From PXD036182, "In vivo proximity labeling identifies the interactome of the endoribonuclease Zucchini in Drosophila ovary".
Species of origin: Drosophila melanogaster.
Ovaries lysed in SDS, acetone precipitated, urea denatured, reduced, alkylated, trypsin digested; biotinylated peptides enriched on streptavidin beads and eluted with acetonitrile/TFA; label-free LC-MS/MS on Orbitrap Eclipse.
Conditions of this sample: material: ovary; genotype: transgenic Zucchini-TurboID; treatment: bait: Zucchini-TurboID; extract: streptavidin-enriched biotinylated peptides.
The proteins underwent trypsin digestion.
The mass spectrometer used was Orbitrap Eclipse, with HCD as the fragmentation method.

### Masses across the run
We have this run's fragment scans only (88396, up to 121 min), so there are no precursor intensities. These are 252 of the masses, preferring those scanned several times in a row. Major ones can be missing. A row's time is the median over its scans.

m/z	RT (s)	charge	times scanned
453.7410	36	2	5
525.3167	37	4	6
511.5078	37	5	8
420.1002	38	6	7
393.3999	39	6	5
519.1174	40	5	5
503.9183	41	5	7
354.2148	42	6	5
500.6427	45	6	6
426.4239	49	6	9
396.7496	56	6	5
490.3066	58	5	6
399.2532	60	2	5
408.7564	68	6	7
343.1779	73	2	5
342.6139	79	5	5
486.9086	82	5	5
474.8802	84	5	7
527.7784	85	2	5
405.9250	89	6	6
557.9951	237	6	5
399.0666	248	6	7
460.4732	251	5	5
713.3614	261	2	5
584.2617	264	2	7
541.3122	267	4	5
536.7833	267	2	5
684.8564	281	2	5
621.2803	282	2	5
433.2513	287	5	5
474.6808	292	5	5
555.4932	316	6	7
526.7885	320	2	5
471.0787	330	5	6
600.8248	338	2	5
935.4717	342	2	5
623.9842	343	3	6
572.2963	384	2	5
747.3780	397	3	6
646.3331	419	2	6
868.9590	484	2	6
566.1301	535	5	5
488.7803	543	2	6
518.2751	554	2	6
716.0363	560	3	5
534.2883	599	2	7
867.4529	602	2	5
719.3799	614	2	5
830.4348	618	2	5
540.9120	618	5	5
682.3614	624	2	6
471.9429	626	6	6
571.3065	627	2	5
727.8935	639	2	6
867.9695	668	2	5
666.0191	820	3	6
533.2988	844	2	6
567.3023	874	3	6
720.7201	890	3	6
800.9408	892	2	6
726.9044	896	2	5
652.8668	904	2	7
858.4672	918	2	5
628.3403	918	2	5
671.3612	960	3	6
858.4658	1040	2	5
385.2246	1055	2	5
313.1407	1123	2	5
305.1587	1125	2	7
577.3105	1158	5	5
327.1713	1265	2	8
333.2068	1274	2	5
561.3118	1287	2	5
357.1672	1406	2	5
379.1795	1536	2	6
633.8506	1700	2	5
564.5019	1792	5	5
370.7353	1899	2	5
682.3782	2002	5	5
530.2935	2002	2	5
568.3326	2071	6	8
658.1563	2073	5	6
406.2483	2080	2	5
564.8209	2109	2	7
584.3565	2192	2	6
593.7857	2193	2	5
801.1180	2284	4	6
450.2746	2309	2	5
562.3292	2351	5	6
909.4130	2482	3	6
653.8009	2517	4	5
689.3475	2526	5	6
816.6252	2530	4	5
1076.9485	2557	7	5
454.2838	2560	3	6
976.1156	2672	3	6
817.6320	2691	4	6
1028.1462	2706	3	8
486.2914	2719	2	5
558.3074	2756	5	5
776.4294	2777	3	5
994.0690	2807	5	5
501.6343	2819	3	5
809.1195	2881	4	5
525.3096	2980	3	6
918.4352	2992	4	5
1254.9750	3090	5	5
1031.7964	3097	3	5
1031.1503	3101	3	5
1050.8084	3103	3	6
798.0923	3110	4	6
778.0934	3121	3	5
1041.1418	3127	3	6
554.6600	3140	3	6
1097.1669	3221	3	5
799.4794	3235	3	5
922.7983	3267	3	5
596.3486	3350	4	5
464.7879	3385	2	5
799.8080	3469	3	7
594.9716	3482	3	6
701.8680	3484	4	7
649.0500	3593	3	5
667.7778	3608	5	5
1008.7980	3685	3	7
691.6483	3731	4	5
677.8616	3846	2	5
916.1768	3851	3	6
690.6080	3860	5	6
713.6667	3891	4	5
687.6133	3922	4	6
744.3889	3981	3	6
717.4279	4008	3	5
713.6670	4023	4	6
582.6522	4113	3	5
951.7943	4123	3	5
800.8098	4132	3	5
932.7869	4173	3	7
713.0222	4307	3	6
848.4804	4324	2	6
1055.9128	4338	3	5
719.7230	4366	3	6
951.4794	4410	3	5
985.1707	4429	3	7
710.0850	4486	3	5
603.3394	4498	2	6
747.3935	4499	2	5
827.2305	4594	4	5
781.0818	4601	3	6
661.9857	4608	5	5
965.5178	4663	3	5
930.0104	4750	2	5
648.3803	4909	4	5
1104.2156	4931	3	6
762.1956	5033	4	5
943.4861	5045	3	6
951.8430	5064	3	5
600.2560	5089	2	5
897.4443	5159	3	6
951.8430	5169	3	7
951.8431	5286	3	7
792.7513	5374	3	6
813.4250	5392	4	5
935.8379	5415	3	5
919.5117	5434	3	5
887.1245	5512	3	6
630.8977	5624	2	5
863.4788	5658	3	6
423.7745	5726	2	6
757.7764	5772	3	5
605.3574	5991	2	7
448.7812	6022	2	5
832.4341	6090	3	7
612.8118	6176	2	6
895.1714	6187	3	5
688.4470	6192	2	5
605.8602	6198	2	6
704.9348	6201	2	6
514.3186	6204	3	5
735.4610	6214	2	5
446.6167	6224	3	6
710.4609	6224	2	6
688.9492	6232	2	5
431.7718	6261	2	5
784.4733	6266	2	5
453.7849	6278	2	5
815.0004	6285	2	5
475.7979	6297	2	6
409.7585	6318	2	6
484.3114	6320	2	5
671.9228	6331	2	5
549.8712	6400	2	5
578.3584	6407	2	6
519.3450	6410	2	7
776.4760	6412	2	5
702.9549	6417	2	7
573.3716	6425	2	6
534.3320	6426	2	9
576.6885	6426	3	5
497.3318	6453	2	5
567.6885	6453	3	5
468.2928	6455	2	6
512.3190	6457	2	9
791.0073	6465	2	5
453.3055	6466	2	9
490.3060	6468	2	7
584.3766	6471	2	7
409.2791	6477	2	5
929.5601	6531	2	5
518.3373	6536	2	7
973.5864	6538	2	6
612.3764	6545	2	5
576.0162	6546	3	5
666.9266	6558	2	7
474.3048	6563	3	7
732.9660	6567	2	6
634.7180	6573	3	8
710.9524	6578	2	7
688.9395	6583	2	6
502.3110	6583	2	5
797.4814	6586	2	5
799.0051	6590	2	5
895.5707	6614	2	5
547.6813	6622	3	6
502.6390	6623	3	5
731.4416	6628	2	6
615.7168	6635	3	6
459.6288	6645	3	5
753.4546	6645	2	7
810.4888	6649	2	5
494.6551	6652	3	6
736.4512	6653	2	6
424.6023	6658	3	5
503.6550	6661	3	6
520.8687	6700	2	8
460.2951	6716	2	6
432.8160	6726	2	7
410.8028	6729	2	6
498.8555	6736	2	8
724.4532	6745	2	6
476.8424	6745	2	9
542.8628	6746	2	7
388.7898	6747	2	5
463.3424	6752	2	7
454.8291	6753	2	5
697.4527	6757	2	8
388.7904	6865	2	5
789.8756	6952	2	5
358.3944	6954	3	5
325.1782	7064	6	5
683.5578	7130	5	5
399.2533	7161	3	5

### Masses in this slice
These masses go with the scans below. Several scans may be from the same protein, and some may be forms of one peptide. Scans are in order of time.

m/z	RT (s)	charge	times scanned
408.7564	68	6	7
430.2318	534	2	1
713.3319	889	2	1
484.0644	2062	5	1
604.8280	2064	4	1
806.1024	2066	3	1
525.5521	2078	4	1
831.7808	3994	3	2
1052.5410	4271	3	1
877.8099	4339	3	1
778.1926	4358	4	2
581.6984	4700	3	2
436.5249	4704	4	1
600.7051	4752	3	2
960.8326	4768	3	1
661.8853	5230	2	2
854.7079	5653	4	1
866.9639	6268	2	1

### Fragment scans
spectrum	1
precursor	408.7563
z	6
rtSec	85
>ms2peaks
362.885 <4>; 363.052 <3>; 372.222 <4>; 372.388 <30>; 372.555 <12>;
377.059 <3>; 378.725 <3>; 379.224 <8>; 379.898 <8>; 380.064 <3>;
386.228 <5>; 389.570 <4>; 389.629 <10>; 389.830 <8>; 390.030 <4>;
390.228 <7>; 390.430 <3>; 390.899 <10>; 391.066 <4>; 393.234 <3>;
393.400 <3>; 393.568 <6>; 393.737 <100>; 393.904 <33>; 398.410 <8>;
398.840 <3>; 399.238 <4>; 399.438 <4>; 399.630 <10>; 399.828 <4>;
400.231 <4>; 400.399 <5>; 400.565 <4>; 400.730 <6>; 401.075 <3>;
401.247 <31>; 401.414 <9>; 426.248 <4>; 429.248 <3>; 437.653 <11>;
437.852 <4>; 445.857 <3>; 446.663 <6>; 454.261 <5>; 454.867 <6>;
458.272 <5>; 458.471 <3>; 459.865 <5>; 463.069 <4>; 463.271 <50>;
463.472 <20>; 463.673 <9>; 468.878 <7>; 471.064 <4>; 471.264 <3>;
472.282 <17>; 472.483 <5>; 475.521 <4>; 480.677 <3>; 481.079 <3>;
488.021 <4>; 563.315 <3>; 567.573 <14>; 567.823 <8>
Fragment matches: no assignments
Potential peptides: not identified

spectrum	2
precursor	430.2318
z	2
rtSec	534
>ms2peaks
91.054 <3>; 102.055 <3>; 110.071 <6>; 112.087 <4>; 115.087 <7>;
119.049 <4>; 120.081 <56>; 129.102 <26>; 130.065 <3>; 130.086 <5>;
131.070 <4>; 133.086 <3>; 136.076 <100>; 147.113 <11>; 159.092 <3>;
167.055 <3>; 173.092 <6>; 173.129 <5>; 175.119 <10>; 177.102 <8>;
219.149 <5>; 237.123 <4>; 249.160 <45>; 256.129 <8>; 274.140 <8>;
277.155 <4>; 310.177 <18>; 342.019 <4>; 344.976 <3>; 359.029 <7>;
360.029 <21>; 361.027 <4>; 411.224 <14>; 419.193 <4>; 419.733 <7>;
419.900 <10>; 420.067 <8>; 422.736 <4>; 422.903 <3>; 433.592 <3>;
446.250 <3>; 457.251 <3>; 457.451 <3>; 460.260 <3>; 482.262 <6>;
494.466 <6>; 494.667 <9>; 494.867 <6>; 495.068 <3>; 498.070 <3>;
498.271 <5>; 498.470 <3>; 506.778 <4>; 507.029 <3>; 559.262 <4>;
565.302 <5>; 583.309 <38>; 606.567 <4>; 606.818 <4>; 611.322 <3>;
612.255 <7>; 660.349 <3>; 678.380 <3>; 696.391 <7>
Fragment matches: 147.11 -> y1; 310.18 -> y2; 411.22 -> y3; 482.26 -> y4; 583.31 -> y5; 696.39 -> y6; 277.16 -> b2; 129.10 -> y1-H2O; 130.09 -> y1-NH3; 565.30 -> y5-H2O; 678.38 -> y6-H2O; 249.16 -> a2; 173.09 -> TA internal; 256.13 -> TAT-H2O internal; 274.14 -> TAT internal; 136.08 -> immonium Y
Potential peptides: {"YITATYK": 0.99}
From: Histone H1 (His1, P02255)

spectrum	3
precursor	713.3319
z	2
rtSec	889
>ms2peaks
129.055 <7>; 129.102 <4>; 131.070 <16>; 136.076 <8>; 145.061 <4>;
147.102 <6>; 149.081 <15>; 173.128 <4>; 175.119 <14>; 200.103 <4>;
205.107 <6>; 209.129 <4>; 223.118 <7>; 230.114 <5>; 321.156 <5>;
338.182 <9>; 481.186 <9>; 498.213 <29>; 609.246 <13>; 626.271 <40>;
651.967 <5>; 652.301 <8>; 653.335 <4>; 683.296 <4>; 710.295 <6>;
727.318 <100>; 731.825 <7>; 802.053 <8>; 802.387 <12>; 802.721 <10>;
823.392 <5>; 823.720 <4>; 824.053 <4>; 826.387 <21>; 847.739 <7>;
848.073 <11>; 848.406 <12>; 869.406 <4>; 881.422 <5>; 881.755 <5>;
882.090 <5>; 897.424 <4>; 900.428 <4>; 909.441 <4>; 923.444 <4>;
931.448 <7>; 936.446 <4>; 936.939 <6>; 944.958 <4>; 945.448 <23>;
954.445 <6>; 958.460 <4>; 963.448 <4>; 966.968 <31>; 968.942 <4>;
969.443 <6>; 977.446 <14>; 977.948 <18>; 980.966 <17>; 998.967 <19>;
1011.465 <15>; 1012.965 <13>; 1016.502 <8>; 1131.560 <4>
Fragment matches: no assignments
Potential peptides: none found
Part of the spectrum fits: SGTHNM[+15.9949]YREYRDLTVGGAVTQC[+57.0215]YR, charge 4, m/z 713.33; its peaks: 145.06 -> b2; 175.12 -> y1; 338.18 -> y2; 498.21 -> y3; 626.27 -> y4; 727.32 -> y5; 826.39 -> y6; 897.42 -> y7; 954.45 -> y8; 1011.47 -> y9

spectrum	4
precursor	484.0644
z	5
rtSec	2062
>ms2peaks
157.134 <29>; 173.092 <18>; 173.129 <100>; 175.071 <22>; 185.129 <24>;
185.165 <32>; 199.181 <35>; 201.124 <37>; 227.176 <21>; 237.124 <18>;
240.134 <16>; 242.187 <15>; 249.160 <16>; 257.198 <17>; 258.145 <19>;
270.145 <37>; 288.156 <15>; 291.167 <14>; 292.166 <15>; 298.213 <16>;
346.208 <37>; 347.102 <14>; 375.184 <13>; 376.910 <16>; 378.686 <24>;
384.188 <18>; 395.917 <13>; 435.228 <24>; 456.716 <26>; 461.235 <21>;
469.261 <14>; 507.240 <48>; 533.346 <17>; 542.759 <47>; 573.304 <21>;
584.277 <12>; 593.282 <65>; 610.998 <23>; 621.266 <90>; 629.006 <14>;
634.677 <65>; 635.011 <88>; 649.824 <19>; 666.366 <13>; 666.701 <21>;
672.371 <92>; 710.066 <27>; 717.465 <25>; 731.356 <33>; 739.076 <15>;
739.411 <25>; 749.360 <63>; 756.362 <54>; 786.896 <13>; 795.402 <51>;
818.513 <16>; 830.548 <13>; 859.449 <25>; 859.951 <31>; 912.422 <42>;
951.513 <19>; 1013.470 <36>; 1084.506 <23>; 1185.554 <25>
Fragment matches: 346.21 -> y3; 461.24 -> y4; 621.27 -> y5; 749.36 -> y6; 375.18 -> y6²⁺; 912.42 -> y7; 456.72 -> y7²⁺; 1013.47 -> y8; 507.24 -> y8²⁺; 1084.51 -> y9; 542.76 -> y9²⁺; 1185.55 -> y10; 593.28 -> y10²⁺; 649.82 -> y11²⁺; 731.36 -> y12²⁺; 795.40 -> y13²⁺; 859.45 -> y14²⁺; 573.30 -> y14³⁺; 611.00 -> y15³⁺; 951.51 -> y16²⁺; 634.68 -> y16³⁺; 672.37 -> y17³⁺; 710.07 -> y18³⁺; 739.08 -> y19³⁺; 258.15 -> y2-NH3; 584.28 -> y10-H2O²⁺; 786.90 -> y13-NH3²⁺; 384.19 -> b5-H2O; 157.13 -> LA-CO internal; 173.09 -> TA internal; 173.13 -> SL-CO internal; 175.07 -> SS internal; 185.13 -> LA internal; 199.18 -> LL-CO internal; 201.12 -> SL internal; 227.18 -> LL internal; 242.19 -> IK internal; 257.20 -> KK internal; 270.15 -> SSL-H2O internal; 288.16 -> SSL internal; 292.17 -> KY internal; 298.21 -> LLA internal; 347.10 -> C[+57.0215]DA internal; 533.35 -> IKKY internal; 635.01 -> y16³⁺ isotope; 739.41 -> y19³⁺ isotope; 859.95 -> y14²⁺ isotope
Potential peptides: {"GGSSLLAIKKYITATYKC[+57.0215]DAQK": 0.99}
From: Histone H1 (His1, P02255)

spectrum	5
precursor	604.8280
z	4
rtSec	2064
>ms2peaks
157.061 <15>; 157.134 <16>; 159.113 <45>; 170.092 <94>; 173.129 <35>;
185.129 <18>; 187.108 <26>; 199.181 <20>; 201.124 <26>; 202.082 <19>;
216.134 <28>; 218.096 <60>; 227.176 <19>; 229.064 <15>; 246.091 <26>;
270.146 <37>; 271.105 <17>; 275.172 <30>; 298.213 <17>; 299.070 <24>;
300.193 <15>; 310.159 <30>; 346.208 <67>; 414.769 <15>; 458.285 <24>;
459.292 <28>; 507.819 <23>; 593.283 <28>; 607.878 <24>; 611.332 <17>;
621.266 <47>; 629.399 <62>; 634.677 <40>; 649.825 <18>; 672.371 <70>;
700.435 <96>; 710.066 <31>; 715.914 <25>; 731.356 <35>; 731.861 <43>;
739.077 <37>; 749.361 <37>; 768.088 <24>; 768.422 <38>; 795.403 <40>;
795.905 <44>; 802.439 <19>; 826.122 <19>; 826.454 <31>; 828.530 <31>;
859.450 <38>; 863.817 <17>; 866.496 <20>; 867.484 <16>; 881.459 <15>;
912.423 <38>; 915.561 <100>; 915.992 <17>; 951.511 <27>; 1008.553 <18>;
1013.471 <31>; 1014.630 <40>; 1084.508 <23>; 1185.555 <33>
The same neutral mass as scan 4, in a different charge state and at about the same time. Recurring here: scan 4's y12²⁺, y13²⁺, y14²⁺, y16²⁺, y16³⁺, y17³⁺, y18³⁺ and y19³⁺.
Fragment matches: 275.17 -> y2; 346.21 -> y3; 621.27 -> y5; 749.36 -> y6; 912.42 -> y7; 1013.47 -> y8; 1084.51 -> y9; 1185.56 -> y10; 593.28 -> y10²⁺; 649.83 -> y11²⁺; 731.36 -> y12²⁺; 795.40 -> y13²⁺; 859.45 -> y14²⁺; 915.99 -> y15²⁺; 951.51 -> y16²⁺; 634.68 -> y16³⁺; 672.37 -> y17³⁺; 710.07 -> y18³⁺; 739.08 -> y19³⁺; 768.09 -> y20³⁺; 202.08 -> b3; 271.11 -> b4-H2O; 298.21 -> LLA internal; 731.86 -> y12²⁺ isotope; 768.42 -> y20³⁺ isotope; 795.91 -> y13²⁺ isotope
Potential peptides: {"GGSSLLAIKKYITATYKC[+57.0215]DAQK": 0.99}
From: Histone H1 (His1, P02255)
Likely interfering peptide: NMSVIAHVDHGKSTLTDSLVSKAGIIAGAK, charge 5, m/z 604.93; its peaks: 246.09 -> b2; 459.29 -> y5; 629.40 -> y7; 700.44 -> y8; 828.53 -> y9; 915.56 -> y10; 1014.63 -> y11

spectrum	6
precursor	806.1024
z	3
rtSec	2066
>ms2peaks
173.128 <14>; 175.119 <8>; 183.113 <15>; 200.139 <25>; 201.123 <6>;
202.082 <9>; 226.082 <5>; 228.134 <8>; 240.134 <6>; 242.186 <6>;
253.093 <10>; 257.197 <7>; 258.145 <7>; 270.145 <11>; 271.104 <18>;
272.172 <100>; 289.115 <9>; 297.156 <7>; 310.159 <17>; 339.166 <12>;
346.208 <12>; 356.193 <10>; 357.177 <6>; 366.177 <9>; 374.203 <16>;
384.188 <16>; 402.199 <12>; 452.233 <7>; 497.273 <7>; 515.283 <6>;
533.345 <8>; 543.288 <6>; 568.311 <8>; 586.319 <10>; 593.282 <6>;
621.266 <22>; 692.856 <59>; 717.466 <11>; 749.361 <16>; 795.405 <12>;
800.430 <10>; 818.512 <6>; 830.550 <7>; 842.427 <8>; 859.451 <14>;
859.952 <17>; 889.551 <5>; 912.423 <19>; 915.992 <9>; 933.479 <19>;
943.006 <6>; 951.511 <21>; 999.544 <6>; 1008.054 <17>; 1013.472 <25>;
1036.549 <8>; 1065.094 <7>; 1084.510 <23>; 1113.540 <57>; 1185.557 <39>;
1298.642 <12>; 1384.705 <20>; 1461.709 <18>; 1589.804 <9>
The same neutral mass as scan 4, in a different charge state and at about the same time. Shared peaks include that scan's y7, y8, y9, y10, y10²⁺, y13²⁺, y14²⁺ and y16²⁺.
Fragment matches: 346.21 -> y3; 621.27 -> y5; 749.36 -> y6; 912.42 -> y7; 1013.47 -> y8; 1084.51 -> y9; 1185.56 -> y10; 593.28 -> y10²⁺; 1298.64 -> y11; 1461.71 -> y12; 1589.80 -> y13; 795.41 -> y13²⁺; 859.45 -> y14²⁺; 915.99 -> y15²⁺; 951.51 -> y16²⁺; 1008.05 -> y17²⁺; 202.08 -> b3; 289.12 -> b4; 402.20 -> b5; 515.28 -> b6; 586.32 -> b7; 258.15 -> y2-NH3; 366.18 -> y6-H2O²⁺; 943.01 -> y16-NH3²⁺; 999.54 -> y17-NH3²⁺; 271.10 -> b4-H2O; 384.19 -> b5-H2O; 497.27 -> b6-H2O; 568.31 -> b7-H2O; 374.20 -> a5; 800.43 -> p-NH3³⁺; 173.13 -> SL-CO internal; 183.11 -> SL-H2O internal; 201.12 -> SL internal; 242.19 -> IK internal; 257.20 -> KK internal; 533.35 -> IKKY internal; 859.95 -> y14²⁺ isotope
Potential peptides: {"GGSSLLAIKKYITATYKC[+57.0215]DAQK": 0.99}
From: Histone H1 (His1, P02255)

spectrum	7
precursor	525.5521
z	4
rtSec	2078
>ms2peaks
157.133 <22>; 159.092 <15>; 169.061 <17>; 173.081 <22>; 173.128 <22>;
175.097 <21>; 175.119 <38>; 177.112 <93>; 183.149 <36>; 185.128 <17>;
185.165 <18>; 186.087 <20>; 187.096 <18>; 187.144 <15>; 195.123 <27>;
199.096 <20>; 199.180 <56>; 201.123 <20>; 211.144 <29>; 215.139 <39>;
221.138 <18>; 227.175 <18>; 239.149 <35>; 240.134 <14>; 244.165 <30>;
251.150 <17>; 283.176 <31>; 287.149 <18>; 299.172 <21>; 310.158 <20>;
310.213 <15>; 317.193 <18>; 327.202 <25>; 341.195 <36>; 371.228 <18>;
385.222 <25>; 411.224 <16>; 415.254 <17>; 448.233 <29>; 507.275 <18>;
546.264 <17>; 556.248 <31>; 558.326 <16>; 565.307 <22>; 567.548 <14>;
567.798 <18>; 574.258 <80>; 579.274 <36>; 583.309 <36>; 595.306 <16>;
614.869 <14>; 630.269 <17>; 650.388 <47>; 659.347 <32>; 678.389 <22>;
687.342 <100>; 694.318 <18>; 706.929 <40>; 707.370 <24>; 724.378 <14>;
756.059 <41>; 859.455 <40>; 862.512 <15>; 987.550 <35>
Fragment matches: 411.22 -> y3; 583.31 -> y5; 859.46 -> y7; 987.55 -> y8; 558.33 -> y9²⁺; 614.87 -> y10²⁺; 650.39 -> y11²⁺; 706.93 -> y12²⁺; 574.26 -> b6; 687.34 -> b7; 556.25 -> b6-H2O; 546.26 -> a6; 659.35 -> a7
Potential peptides: {"ERGGSSLLAIKKYITATYK": 0.99}
From: Histone H1 (His1, P02255)

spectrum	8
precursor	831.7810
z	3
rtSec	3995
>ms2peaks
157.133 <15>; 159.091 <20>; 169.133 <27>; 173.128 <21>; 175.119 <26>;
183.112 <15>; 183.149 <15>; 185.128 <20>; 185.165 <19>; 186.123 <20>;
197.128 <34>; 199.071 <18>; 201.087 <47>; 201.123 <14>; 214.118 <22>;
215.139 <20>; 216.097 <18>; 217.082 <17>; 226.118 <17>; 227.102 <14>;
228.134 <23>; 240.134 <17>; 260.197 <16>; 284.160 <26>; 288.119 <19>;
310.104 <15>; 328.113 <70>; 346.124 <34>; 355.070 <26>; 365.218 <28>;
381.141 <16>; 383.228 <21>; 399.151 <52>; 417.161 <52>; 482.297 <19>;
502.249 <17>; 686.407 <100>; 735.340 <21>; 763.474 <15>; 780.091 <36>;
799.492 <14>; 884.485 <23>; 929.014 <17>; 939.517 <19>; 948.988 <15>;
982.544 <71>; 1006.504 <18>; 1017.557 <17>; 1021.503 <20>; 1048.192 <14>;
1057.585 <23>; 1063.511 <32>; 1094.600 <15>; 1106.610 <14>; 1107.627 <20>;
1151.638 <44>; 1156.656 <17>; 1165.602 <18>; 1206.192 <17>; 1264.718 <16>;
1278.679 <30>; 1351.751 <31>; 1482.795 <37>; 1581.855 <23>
Fragment matches: 260.20 -> y2; 686.41 -> y6; 799.49 -> y7; 1151.64 -> y11; 1264.72 -> y12; 1351.75 -> y13; 1482.80 -> y14; 1581.86 -> y15; 884.49 -> y17²⁺; 982.54 -> y19²⁺; 217.08 -> b2; 346.12 -> b3; 417.16 -> b4; 199.07 -> b2-H2O; 328.11 -> b3-H2O; 399.15 -> b4-H2O; 216.10 -> GTG internal; 284.16 -> PVS internal; 288.12 -> SEA internal; 383.23 -> PVSV internal; 482.30 -> PVSVV internal
Potential peptides: {"ESEAIPVSVVMSLGTGHIPVTELK": 0.99}
From: phospholipase A2 (CG6718, Q29R25)

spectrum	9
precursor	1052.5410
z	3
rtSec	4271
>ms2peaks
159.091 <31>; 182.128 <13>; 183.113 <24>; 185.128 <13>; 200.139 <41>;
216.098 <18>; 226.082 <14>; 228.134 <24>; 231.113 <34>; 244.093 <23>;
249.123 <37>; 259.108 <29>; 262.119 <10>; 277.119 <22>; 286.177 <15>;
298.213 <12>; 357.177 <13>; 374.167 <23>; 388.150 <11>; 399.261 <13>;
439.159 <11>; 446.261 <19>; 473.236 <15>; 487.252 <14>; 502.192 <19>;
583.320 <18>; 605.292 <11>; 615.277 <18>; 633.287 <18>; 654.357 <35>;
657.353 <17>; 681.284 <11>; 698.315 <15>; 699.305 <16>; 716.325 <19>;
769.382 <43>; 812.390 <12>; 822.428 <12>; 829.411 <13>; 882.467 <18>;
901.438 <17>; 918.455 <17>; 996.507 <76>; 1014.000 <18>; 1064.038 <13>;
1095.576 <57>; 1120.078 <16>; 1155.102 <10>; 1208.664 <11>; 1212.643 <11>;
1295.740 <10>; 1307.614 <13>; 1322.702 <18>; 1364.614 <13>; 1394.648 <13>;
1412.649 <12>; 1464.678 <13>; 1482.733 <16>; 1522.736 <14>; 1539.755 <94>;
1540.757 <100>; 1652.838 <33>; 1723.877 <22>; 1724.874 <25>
Fragment matches: 446.26 -> y4; 583.32 -> y5; 654.36 -> y6; 769.38 -> y7; 882.47 -> y8; 996.51 -> y9; 1095.58 -> y10; 1208.66 -> y11; 1322.70 -> y12; 1482.73 -> y13; 1539.76 -> y14; 1652.84 -> y15; 1723.88 -> y16; 1155.10 -> y22²⁺; 277.12 -> b2; 633.29 -> b5; 918.46 -> b8; 200.14 -> y2-H2O; 1522.74 -> y14-NH3; 259.11 -> b2-H2O; 388.15 -> b3-H2O; 502.19 -> b4-H2O; 615.28 -> b5-H2O; 716.33 -> b6-H2O; 829.41 -> b7-H2O; 249.12 -> a2; 605.29 -> a5; 185.13 -> LA internal; 216.10 -> SQ internal; 226.08 -> EN-H2O internal; 228.13 -> NL internal; 244.09 -> EN internal; 286.18 -> TLA internal; 298.21 -> LAL internal; 357.18 -> ENL internal; 374.17 -> SSQA internal; 399.26 -> LTLA internal; 439.16 -> DAHD internal; 1540.76 -> y14 isotope; 1724.87 -> y16 isotope
Potential peptides: {"EFENLTLALVSSQAIGC[+57.0215]NIVNIDAHDLAK": 0.99}
From: SD23213p (Fim-RD, D0IQI3)

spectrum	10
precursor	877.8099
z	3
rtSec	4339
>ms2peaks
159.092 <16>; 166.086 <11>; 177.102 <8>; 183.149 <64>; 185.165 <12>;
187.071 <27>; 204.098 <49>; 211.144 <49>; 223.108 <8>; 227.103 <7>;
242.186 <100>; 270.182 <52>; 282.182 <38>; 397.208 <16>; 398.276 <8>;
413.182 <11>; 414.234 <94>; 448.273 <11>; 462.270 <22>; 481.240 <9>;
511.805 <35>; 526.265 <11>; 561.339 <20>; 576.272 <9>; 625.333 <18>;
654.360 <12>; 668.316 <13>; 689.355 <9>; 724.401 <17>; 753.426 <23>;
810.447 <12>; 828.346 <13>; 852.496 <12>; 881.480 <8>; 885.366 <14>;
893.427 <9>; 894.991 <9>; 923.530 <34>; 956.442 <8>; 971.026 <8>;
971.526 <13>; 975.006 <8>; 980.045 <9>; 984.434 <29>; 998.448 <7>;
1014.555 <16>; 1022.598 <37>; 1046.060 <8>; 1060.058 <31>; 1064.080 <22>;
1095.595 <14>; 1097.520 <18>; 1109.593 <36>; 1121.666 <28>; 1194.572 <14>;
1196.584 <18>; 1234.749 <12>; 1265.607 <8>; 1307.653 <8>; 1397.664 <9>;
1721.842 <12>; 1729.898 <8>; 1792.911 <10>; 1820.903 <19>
Fragment matches: 753.43 -> y7; 211.14 -> b2; 1265.61 -> b14-H2O; 183.15 -> a2
Potential peptides: {"LPVTNGNSSGTASPKIEKPLMPPPAK": 0.15, "LVPIVQC[+57.0215]LVVFGC[+57.0215]DINLKN[+0.9840]KDGK at M+1": 0.10, "LVPIVQC[+57.0215]LVVFGC[+57.0215]DIN[+0.9840]LKNKDGK at M+1": 0.05}

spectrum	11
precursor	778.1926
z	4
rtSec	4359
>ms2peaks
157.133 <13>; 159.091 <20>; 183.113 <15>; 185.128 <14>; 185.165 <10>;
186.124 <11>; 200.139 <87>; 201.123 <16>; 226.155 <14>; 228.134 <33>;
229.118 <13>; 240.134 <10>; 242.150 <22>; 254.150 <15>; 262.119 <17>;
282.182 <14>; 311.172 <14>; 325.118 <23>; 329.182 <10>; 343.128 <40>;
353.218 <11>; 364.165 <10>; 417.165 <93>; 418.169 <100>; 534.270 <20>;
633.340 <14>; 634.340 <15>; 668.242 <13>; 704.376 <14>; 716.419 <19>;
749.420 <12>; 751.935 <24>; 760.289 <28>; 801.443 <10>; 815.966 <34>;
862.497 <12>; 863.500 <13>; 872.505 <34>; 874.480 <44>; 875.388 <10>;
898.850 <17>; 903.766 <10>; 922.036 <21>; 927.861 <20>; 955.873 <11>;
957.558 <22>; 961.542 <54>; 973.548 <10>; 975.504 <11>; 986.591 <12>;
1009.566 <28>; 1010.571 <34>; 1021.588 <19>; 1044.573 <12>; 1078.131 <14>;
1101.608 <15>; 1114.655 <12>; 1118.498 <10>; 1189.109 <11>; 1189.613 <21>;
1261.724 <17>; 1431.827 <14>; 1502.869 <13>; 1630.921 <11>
Fragment matches: no assignments
Potential peptides: unknown

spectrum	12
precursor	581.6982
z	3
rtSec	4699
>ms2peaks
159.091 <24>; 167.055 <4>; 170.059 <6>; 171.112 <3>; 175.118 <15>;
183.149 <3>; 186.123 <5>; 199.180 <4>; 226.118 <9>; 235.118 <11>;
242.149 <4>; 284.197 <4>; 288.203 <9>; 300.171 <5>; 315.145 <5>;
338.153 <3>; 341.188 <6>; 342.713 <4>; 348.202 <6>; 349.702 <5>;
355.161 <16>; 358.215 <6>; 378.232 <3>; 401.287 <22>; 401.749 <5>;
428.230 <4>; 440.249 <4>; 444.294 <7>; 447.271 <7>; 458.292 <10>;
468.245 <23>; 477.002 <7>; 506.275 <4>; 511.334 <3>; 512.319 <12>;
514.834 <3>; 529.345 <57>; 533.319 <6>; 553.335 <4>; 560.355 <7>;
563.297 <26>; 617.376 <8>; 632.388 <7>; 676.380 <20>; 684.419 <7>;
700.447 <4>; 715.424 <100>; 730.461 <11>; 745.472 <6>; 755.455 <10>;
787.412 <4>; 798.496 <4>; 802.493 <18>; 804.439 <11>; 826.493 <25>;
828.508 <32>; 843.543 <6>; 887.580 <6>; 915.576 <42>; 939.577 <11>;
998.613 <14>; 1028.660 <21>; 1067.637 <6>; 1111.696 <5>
Fragment matches: 175.12 -> y1; 288.20 -> y2; 401.29 -> y3; 529.35 -> y4; 715.42 -> y5; 358.22 -> y5²⁺; 828.51 -> y6; 998.61 -> y8; 1111.70 -> y9; 186.12 -> b2; 533.32 -> b5; 632.39 -> b6; 745.47 -> b7; 802.49 -> b8; 401.75 -> b8²⁺; 915.58 -> b9; 458.29 -> b9²⁺; 1028.66 -> b10; 514.83 -> b10²⁺; 511.33 -> y4-H2O; 512.32 -> y4-NH3; 349.70 -> y5-NH3²⁺; 887.58 -> a9; 171.11 -> LG internal; 235.12 -> PH internal; 242.15 -> QI internal; 284.20 -> LGL internal; 300.17 -> LW internal; 315.15 -> WQ internal; 348.20 -> PHL internal; 428.23 -> LWQ internal; 447.27 -> PHLV internal; 560.36 -> PHLVL internal; 617.38 -> PHLVLG internal; 159.09 -> immonium W
Potential peptides: {"GKPHLVLGLLWQIIR": 0.99}
From: SD23213p (Fim-RD, D0IQI3)
Likely interfering peptide: RPFVIAAALQLGMSLR, charge 3, m/z 581.67; its peaks: 506.28 -> y4; 563.30 -> y5; 676.38 -> y6; 684.42 -> b6; 755.46 -> b7; 804.44 -> y7; 826.49 -> b8; 939.58 -> b9; 1067.64 -> b10

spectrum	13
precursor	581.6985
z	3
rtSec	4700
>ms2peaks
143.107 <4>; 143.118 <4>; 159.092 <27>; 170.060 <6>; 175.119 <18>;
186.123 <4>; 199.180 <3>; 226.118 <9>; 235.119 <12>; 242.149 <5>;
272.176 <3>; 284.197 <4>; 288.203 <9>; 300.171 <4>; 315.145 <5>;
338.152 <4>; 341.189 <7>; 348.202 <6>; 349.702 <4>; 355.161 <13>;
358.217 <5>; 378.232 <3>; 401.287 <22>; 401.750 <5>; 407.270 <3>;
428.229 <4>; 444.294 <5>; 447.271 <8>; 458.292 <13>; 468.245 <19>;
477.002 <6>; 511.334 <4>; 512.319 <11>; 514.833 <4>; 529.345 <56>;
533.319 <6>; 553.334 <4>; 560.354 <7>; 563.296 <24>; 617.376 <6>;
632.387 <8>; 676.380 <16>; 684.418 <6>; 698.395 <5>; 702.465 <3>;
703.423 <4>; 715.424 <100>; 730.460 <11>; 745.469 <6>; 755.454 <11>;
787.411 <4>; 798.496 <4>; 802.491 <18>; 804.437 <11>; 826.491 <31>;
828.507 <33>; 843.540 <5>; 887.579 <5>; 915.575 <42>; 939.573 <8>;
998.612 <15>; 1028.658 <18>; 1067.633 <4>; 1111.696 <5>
The same precursor as scan 12 and at about the same time. Shared peaks include scan 12's y2, y3, y4, y5, y5²⁺, y6, y8 and y9.
Fragment matches: 175.12 -> y1; 288.20 -> y2; 401.29 -> y3; 529.35 -> y4; 715.42 -> y5; 358.22 -> y5²⁺; 828.51 -> y6; 998.61 -> y8; 1111.70 -> y9; 186.12 -> b2; 533.32 -> b5; 632.39 -> b6; 745.47 -> b7; 802.49 -> b8; 401.75 -> b8²⁺; 915.58 -> b9; 458.29 -> b9²⁺; 1028.66 -> b10; 514.83 -> b10²⁺; 511.33 -> y4-H2O; 512.32 -> y4-NH3; 698.40 -> y5-NH3; 349.70 -> y5-NH3²⁺; 887.58 -> a9; 235.12 -> PH internal; 242.15 -> QI internal; 272.18 -> LW-CO internal; 284.20 -> LGL internal; 300.17 -> LW internal; 315.15 -> WQ internal; 348.20 -> PHL internal; 428.23 -> LWQ internal; 447.27 -> PHLV internal; 560.35 -> PHLVL internal; 617.38 -> PHLVLG internal; 159.09 -> immonium W
Potential peptides: {"GKPHLVLGLLWQIIR": 0.99}
From: SD23213p (Fim-RD, D0IQI3)
Likely interfering peptide: RPFVIAAALQLGMSLR, charge 3, m/z 581.67; its peaks: 563.30 -> y5; 676.38 -> y6; 684.42 -> b6; 755.45 -> b7; 804.44 -> y7; 826.49 -> b8; 939.57 -> b9; 1067.63 -> b10

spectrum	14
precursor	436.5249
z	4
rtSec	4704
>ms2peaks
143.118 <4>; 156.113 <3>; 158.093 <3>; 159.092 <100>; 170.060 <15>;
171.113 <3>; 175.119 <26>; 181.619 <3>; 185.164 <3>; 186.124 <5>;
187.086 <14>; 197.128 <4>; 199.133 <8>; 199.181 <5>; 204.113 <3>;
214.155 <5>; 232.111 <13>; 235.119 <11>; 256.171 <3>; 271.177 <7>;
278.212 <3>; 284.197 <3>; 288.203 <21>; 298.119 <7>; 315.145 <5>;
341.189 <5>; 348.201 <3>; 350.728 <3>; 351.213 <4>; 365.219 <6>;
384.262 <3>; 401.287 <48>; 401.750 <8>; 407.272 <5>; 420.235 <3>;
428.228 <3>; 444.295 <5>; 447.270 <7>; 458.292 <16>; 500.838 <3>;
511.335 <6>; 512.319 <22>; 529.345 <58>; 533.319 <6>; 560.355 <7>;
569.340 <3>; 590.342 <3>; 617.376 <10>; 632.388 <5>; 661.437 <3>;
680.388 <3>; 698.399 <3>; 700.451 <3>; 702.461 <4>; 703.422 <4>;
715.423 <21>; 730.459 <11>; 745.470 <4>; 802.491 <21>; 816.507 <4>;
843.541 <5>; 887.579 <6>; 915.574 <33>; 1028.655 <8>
Same neutral mass as scan 12, at another charge and at about the same time. Recurring here: that scan's b9, b9²⁺, b10, y1, y2, y3, y4 and y5.
Fragment matches: 175.12 -> y1; 288.20 -> y2; 401.29 -> y3; 529.35 -> y4; 715.42 -> y5; 186.12 -> b2; 420.24 -> b4; 533.32 -> b5; 632.39 -> b6; 745.47 -> b7; 802.49 -> b8; 401.75 -> b8²⁺; 915.57 -> b9; 458.29 -> b9²⁺; 1028.66 -> b10; 158.09 -> y1-NH3; 271.18 -> y2-NH3; 384.26 -> y3-NH3; 511.34 -> y4-H2O; 512.32 -> y4-NH3; 698.40 -> y5-NH3; 887.58 -> a9; 143.12 -> LG-CO internal; 171.11 -> LG internal; 235.12 -> PH internal; 284.20 -> LGL internal; 315.15 -> WQ internal; 348.20 -> PHL internal; 428.23 -> LWQ internal; 447.27 -> PHLV internal; 560.36 -> PHLVL internal; 617.38 -> PHLVLG internal; 159.09 -> immonium W
Potential peptides: {"GKPHLVLGLLWQIIR": 0.99}
From: SD23213p (Fim-RD, D0IQI3)

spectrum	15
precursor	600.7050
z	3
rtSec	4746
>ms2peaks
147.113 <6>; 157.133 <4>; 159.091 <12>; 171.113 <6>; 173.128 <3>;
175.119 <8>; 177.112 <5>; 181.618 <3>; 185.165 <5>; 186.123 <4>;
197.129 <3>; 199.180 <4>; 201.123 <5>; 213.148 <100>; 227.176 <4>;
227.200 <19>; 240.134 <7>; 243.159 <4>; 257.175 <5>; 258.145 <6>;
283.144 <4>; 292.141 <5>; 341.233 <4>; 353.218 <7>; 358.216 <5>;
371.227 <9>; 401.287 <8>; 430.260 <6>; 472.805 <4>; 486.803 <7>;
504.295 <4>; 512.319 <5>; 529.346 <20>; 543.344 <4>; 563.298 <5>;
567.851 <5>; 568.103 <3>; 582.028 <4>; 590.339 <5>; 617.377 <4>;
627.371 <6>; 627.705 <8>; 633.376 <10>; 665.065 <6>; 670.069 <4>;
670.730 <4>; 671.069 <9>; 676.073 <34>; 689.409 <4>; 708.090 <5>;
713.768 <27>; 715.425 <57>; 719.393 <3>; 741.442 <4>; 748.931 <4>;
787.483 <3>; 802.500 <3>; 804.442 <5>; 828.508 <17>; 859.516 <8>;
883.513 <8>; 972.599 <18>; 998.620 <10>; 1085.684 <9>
Against scan 13, this peptide measures about 57.02 Da heavier. Shared peaks include that scan's b2, y1, y3, y4, y5, y5²⁺, y6 and y8. Moved by the same mass, divided by the ion's charge: scan 13's b5 to 590.34, b6 to 689.41, b7 to 802.50, b8 to 859.52, b8²⁺ to 430.26.
Fragment matches: 175.12 -> y1; 401.29 -> y3; 529.35 -> y4; 715.43 -> y5; 358.22 -> y5²⁺; 828.51 -> y6; 998.62 -> y8; 186.12 -> b2; 590.34 -> b5; 689.41 -> b6; 802.50 -> b7; 859.52 -> b8; 430.26 -> b8²⁺; 972.60 -> b9; 486.80 -> b9²⁺; 1085.68 -> b10; 543.34 -> b10²⁺; 512.32 -> y4-NH3; 504.30 -> PH[+57.0215]LV internal; 617.38 -> PH[+57.0215]LVL internal; 159.09 -> immonium W
Potential peptides: {"GKPH[+57.0215]LVLGLLWQIIR": 0.50, "[+57.0215]-GKPHLVLGLLWQIIR": 0.10, "GK[+57.0215]PHLVLGLLWQIIR": 0.05}
From: SD23213p (Fim-RD, D0IQI3), if the peptide is right

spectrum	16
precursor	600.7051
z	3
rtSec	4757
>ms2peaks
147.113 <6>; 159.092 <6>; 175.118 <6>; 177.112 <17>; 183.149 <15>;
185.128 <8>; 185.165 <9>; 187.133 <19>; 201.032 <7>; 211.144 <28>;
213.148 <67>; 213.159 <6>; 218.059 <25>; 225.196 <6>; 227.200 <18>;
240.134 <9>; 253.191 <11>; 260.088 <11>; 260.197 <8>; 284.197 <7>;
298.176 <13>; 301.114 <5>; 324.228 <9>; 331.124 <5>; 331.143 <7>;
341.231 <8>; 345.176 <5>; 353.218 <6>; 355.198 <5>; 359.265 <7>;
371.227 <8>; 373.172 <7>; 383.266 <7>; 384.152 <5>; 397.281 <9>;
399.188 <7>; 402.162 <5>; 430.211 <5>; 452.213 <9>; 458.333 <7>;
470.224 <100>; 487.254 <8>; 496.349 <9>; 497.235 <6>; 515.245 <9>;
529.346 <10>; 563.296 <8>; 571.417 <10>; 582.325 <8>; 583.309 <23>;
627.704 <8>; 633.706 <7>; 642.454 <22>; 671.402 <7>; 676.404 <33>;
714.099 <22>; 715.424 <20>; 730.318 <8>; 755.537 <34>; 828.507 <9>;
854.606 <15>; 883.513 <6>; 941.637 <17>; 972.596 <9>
Fragment matches: 175.12 -> y1; 529.35 -> y4; 715.42 -> y5; 828.51 -> y6; 972.60 -> b9; 671.40 -> b6-H2O; 159.09 -> immonium W
Potential peptides: {"GKPH[+57.0215]LVLGLLWQIIR": 0.15, "GK[+57.0215]PHLVLGLLWQIIR": 0.10, "[+57.0215]-GKPHLVLGLLWQIIR": 0.10}
From: SD23213p (Fim-RD, D0IQI3), if the peptide is right

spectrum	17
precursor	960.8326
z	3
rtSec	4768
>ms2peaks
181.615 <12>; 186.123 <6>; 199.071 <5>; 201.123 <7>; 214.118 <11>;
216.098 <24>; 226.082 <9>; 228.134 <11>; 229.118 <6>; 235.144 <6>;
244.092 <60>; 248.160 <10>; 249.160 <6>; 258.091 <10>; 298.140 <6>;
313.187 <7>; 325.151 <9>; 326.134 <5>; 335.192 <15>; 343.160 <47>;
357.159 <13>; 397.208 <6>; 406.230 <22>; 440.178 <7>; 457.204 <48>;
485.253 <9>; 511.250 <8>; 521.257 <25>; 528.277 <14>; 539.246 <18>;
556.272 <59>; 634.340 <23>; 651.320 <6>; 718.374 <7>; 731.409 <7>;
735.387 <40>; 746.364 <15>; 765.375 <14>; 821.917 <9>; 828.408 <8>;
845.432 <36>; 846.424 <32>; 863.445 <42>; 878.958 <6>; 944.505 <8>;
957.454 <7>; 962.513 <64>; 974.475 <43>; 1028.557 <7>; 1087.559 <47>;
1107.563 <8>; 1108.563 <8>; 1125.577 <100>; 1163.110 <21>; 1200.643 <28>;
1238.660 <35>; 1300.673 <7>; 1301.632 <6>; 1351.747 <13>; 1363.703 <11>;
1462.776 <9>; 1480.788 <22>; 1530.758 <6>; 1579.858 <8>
Fragment matches: 248.16 -> y2; 335.19 -> y3; 406.23 -> y4; 521.26 -> y5; 634.34 -> y6; 735.39 -> y7; 863.45 -> y8; 962.51 -> y9; 1125.58 -> y10; 1238.66 -> y11; 1351.75 -> y12; 1480.79 -> y13; 1579.86 -> y14; 1163.11 -> y20²⁺; 244.09 -> b2; 343.16 -> b3; 457.20 -> b4; 556.27 -> b5; 1301.63 -> b11; 651.32 -> b11²⁺; 765.38 -> b13²⁺; 821.92 -> b14²⁺; 845.43 -> y8-H2O; 846.42 -> y8-NH3; 944.51 -> y9-H2O; 1107.56 -> y10-H2O; 1462.78 -> y13-H2O; 226.08 -> b2-H2O; 325.15 -> b3-H2O; 326.13 -> b3-NH3; 440.18 -> b4-NH3; 539.25 -> b5-NH3; 216.10 -> a2; 528.28 -> a5; 186.12 -> VN-CO internal; 201.12 -> EV-CO internal; 214.12 -> VN internal; 228.13 -> VQ internal; 229.12 -> EV internal; 258.09 -> PC[+57.0215] internal; 313.19 -> VNV internal; 357.16 -> VPC[+57.0215] internal; 485.25 -> PC[+57.0215]VK internal; 746.36 -> PC[+57.0215]VKNF internal; 1108.56 -> y10-H2O isotope
Potential peptides: {"NEVNVPC[+57.0215]VKNFVELLYVQTLDASTK": 0.99}
From: Protein furry (fry, Q9VT28)

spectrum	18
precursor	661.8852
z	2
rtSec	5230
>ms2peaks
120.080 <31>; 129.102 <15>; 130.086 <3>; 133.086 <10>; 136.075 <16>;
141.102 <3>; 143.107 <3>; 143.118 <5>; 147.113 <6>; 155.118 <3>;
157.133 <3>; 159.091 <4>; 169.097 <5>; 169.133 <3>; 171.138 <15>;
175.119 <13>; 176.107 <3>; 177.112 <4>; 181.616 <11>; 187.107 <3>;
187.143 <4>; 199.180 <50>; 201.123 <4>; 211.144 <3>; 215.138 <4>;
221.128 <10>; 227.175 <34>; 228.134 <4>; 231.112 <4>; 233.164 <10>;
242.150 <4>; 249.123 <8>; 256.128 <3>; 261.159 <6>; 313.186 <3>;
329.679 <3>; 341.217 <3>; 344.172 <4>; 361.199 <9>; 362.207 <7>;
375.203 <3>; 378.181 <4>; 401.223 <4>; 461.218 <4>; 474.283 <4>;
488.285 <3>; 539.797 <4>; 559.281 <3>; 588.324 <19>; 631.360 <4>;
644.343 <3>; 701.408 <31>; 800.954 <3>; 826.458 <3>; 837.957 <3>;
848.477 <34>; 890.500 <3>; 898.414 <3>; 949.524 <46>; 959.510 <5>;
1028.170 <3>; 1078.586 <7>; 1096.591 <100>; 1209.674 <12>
Fragment matches: 175.12 -> y1; 361.20 -> y2; 474.28 -> y3; 588.32 -> y4; 701.41 -> y5; 848.48 -> y6; 949.52 -> y7; 1096.59 -> y8; 1209.67 -> y9; 227.18 -> b2; 344.17 -> y2-NH3; 1078.59 -> y8-H2O; 539.80 -> y8-H2O²⁺; 199.18 -> a2; 221.13 -> FT-CO internal; 228.13 -> LN internal; 231.11 -> FT-H2O internal; 233.16 -> LF-CO internal; 249.12 -> FT internal; 261.16 -> LF internal; 341.22 -> LNI internal; 362.21 -> LFT internal; 375.20 -> FLN internal; 488.29 -> FLNI internal; 120.08 -> immonium F; 159.09 -> immonium W
Potential peptides: {"ILFTFLNIWR": 0.99}
From: Protein furry (fry, Q9VT28)

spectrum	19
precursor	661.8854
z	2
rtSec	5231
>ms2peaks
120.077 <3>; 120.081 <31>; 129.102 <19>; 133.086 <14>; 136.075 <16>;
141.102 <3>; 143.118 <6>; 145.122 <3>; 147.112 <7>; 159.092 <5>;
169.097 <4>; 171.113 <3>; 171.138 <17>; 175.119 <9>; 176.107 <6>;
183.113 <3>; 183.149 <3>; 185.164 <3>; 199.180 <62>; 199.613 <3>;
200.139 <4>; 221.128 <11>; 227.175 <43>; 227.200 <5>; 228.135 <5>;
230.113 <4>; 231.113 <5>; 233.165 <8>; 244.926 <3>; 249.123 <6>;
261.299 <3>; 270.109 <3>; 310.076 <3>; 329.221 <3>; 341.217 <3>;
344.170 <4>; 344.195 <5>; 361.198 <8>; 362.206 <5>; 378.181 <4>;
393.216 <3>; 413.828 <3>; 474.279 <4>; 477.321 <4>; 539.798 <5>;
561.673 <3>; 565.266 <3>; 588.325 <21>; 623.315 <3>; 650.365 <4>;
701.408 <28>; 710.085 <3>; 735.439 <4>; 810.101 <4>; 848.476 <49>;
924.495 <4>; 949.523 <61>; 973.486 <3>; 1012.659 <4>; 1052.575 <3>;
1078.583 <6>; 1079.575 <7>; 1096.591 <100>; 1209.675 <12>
Same precursor as scan 18 and at about the same time. The peaks in common include that scan's y2, y3, y4, y5, y6, y7, y8 and y9.
Fragment matches: 175.12 -> y1; 361.20 -> y2; 474.28 -> y3; 588.33 -> y4; 701.41 -> y5; 848.48 -> y6; 949.52 -> y7; 1096.59 -> y8; 1209.68 -> y9; 227.18 -> b2; 735.44 -> b6; 344.17 -> y2-NH3; 1078.58 -> y8-H2O; 539.80 -> y8-H2O²⁺; 199.18 -> a2; 200.14 -> LN-CO internal; 221.13 -> FT-CO internal; 228.14 -> LN internal; 231.11 -> FT-H2O internal; 249.12 -> FT internal; 341.22 -> LNI internal; 344.20 -> LFT-H2O internal; 362.21 -> LFT internal; 120.08 -> immonium F; 159.09 -> immonium W
Potential peptides: {"ILFTFLNIWR": 0.99}
From: Protein furry (fry, Q9VT28)

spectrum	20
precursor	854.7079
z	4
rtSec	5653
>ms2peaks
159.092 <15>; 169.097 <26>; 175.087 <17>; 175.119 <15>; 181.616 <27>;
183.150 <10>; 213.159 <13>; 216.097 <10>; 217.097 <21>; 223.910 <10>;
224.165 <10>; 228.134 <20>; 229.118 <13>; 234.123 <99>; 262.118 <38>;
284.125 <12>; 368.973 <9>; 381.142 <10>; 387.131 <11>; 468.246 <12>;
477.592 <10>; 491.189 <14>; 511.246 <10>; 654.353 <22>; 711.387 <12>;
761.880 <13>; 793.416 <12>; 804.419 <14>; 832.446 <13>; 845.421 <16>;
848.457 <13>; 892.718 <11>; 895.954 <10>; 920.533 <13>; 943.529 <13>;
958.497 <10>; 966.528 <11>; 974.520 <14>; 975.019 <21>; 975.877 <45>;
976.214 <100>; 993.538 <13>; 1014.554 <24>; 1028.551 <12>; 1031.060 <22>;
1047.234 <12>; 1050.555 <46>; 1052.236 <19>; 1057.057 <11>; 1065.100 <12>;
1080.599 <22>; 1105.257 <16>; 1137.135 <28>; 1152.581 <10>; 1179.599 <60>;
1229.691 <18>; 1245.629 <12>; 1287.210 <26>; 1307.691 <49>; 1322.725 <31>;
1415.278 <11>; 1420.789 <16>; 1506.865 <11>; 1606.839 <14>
Fragment matches: 175.12 -> y1; 793.42 -> y6; 993.54 -> y8; 1050.56 -> y9; 1179.60 -> y10; 1307.69 -> y11; 654.35 -> y11²⁺; 1420.79 -> y12; 1606.84 -> y14; 974.52 -> y17²⁺; 1031.06 -> y18²⁺; 1080.60 -> y19²⁺; 1137.14 -> y20²⁺; 1229.69 -> y22²⁺; 1287.21 -> y23²⁺; 1322.73 -> y24²⁺; 943.53 -> y26³⁺; 975.88 -> y27³⁺; 1052.24 -> y29³⁺; 262.12 -> b2; 491.19 -> b4; 234.12 -> a2; 169.10 -> PA internal; 213.16 -> IV internal; 228.13 -> IN internal; 229.12 -> ID internal; 284.13 -> DPA internal; 468.25 -> PAIAD internal; 975.02 -> y17²⁺ isotope; 976.21 -> y27³⁺ isotope
Potential peptides: {"NFNDPAIADGKIVIDLIDAIKEGSINYELVR": 0.99}
From: SD23213p (Fim-RD, D0IQI3)

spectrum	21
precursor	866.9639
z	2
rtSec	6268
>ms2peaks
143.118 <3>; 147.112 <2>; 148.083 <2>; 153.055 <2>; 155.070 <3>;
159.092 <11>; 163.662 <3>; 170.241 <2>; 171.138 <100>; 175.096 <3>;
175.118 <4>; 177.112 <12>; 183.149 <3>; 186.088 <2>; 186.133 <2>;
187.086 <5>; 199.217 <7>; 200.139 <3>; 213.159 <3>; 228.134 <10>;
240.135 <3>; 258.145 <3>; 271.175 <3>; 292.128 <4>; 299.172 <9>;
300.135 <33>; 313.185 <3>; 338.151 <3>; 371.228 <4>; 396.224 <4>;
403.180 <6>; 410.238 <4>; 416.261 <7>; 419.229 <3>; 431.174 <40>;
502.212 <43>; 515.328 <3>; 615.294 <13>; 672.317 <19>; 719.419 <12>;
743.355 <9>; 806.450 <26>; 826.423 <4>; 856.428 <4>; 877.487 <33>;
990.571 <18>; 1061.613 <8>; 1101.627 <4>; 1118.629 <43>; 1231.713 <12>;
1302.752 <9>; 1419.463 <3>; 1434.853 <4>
Fragment matches: 175.12 -> y1; 416.26 -> y3; 515.33 -> y4; 719.42 -> y6; 806.45 -> y7; 877.49 -> y8; 990.57 -> y9; 1061.61 -> y10; 1118.63 -> y11; 1231.71 -> y12; 1302.75 -> y13; 300.14 -> b2; 431.17 -> b3; 502.21 -> b4; 615.29 -> b5; 672.32 -> b6; 743.36 -> b7; 403.18 -> a3; 213.16 -> VL internal; 292.13 -> SGF internal; 313.19 -> ALGA internal; 159.09 -> immonium W
Potential peptides: {"[+42.0106]-AWMALGALASGFVLQR": 0.99}
From: phospholipase A2 (CG6718, Q29R25)

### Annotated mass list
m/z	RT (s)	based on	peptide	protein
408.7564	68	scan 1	unlabelled	-
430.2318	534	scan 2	YITATYK	His1
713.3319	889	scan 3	unlabelled	-
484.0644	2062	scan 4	GGSSLLAIKKYITATYKC[+57.0215]DAQK	His1
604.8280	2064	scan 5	GGSSLLAIKKYITATYKC[+57.0215]DAQK	His1
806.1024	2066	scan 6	GGSSLLAIKKYITATYKC[+57.0215]DAQK	His1
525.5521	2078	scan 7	ERGGSSLLAIKKYITATYK	His1
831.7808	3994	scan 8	ESEAIPVSVVMSLGTGHIPVTELK	phospholipase A2 (Q29R25)
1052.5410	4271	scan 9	EFENLTLALVSSQAIGC[+57.0215]NIVNIDAHDLAK	Fim-RD
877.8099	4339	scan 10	LPVTNGNSSGTASPKIEKPLMPPPAK (only a guess)	-
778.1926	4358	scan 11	unlabelled	-
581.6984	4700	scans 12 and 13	GKPHLVLGLLWQIIR	Fim-RD
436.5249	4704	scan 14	GKPHLVLGLLWQIIR	Fim-RD
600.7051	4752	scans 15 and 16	GKPH[+57.0215]LVLGLLWQIIR (uncertain)	Fim-RD, if the peptide is right
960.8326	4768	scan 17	NEVNVPC[+57.0215]VKNFVELLYVQTLDASTK	fry
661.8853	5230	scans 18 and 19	ILFTFLNIWR	fry
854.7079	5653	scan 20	NFNDPAIADGKIVIDLIDAIKEGSINYELVR	Fim-RD
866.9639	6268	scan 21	[+42.0106]-AWMALGALASGFVLQR	phospholipase A2 (Q29R25)

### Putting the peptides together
- Scans 2, 4, 5, 6 and 7: 3 peptides of Histone H1 (His1, P02255). These scans cover residues 62-85 of its 256 residues.
- Scans 8 and 21: 2 peptides of phospholipase A2 (CG6718, Q29R25). These scans cover residues 2-17 and 764-787 of its 887 residues.
- Scans 9, 12, 13, 14 and 20: 3 peptides of SD23213p (Fim-RD, D0IQI3). These scans cover residues 196-239 and 538-568 of its 641 residues. Scans 15 and 16 may belong here too.
- Scans 17, 18 and 19: 2 peptides of Protein furry (fry, Q9VT28). These scans cover residues 555-579 and 914-923 of its 3479 residues.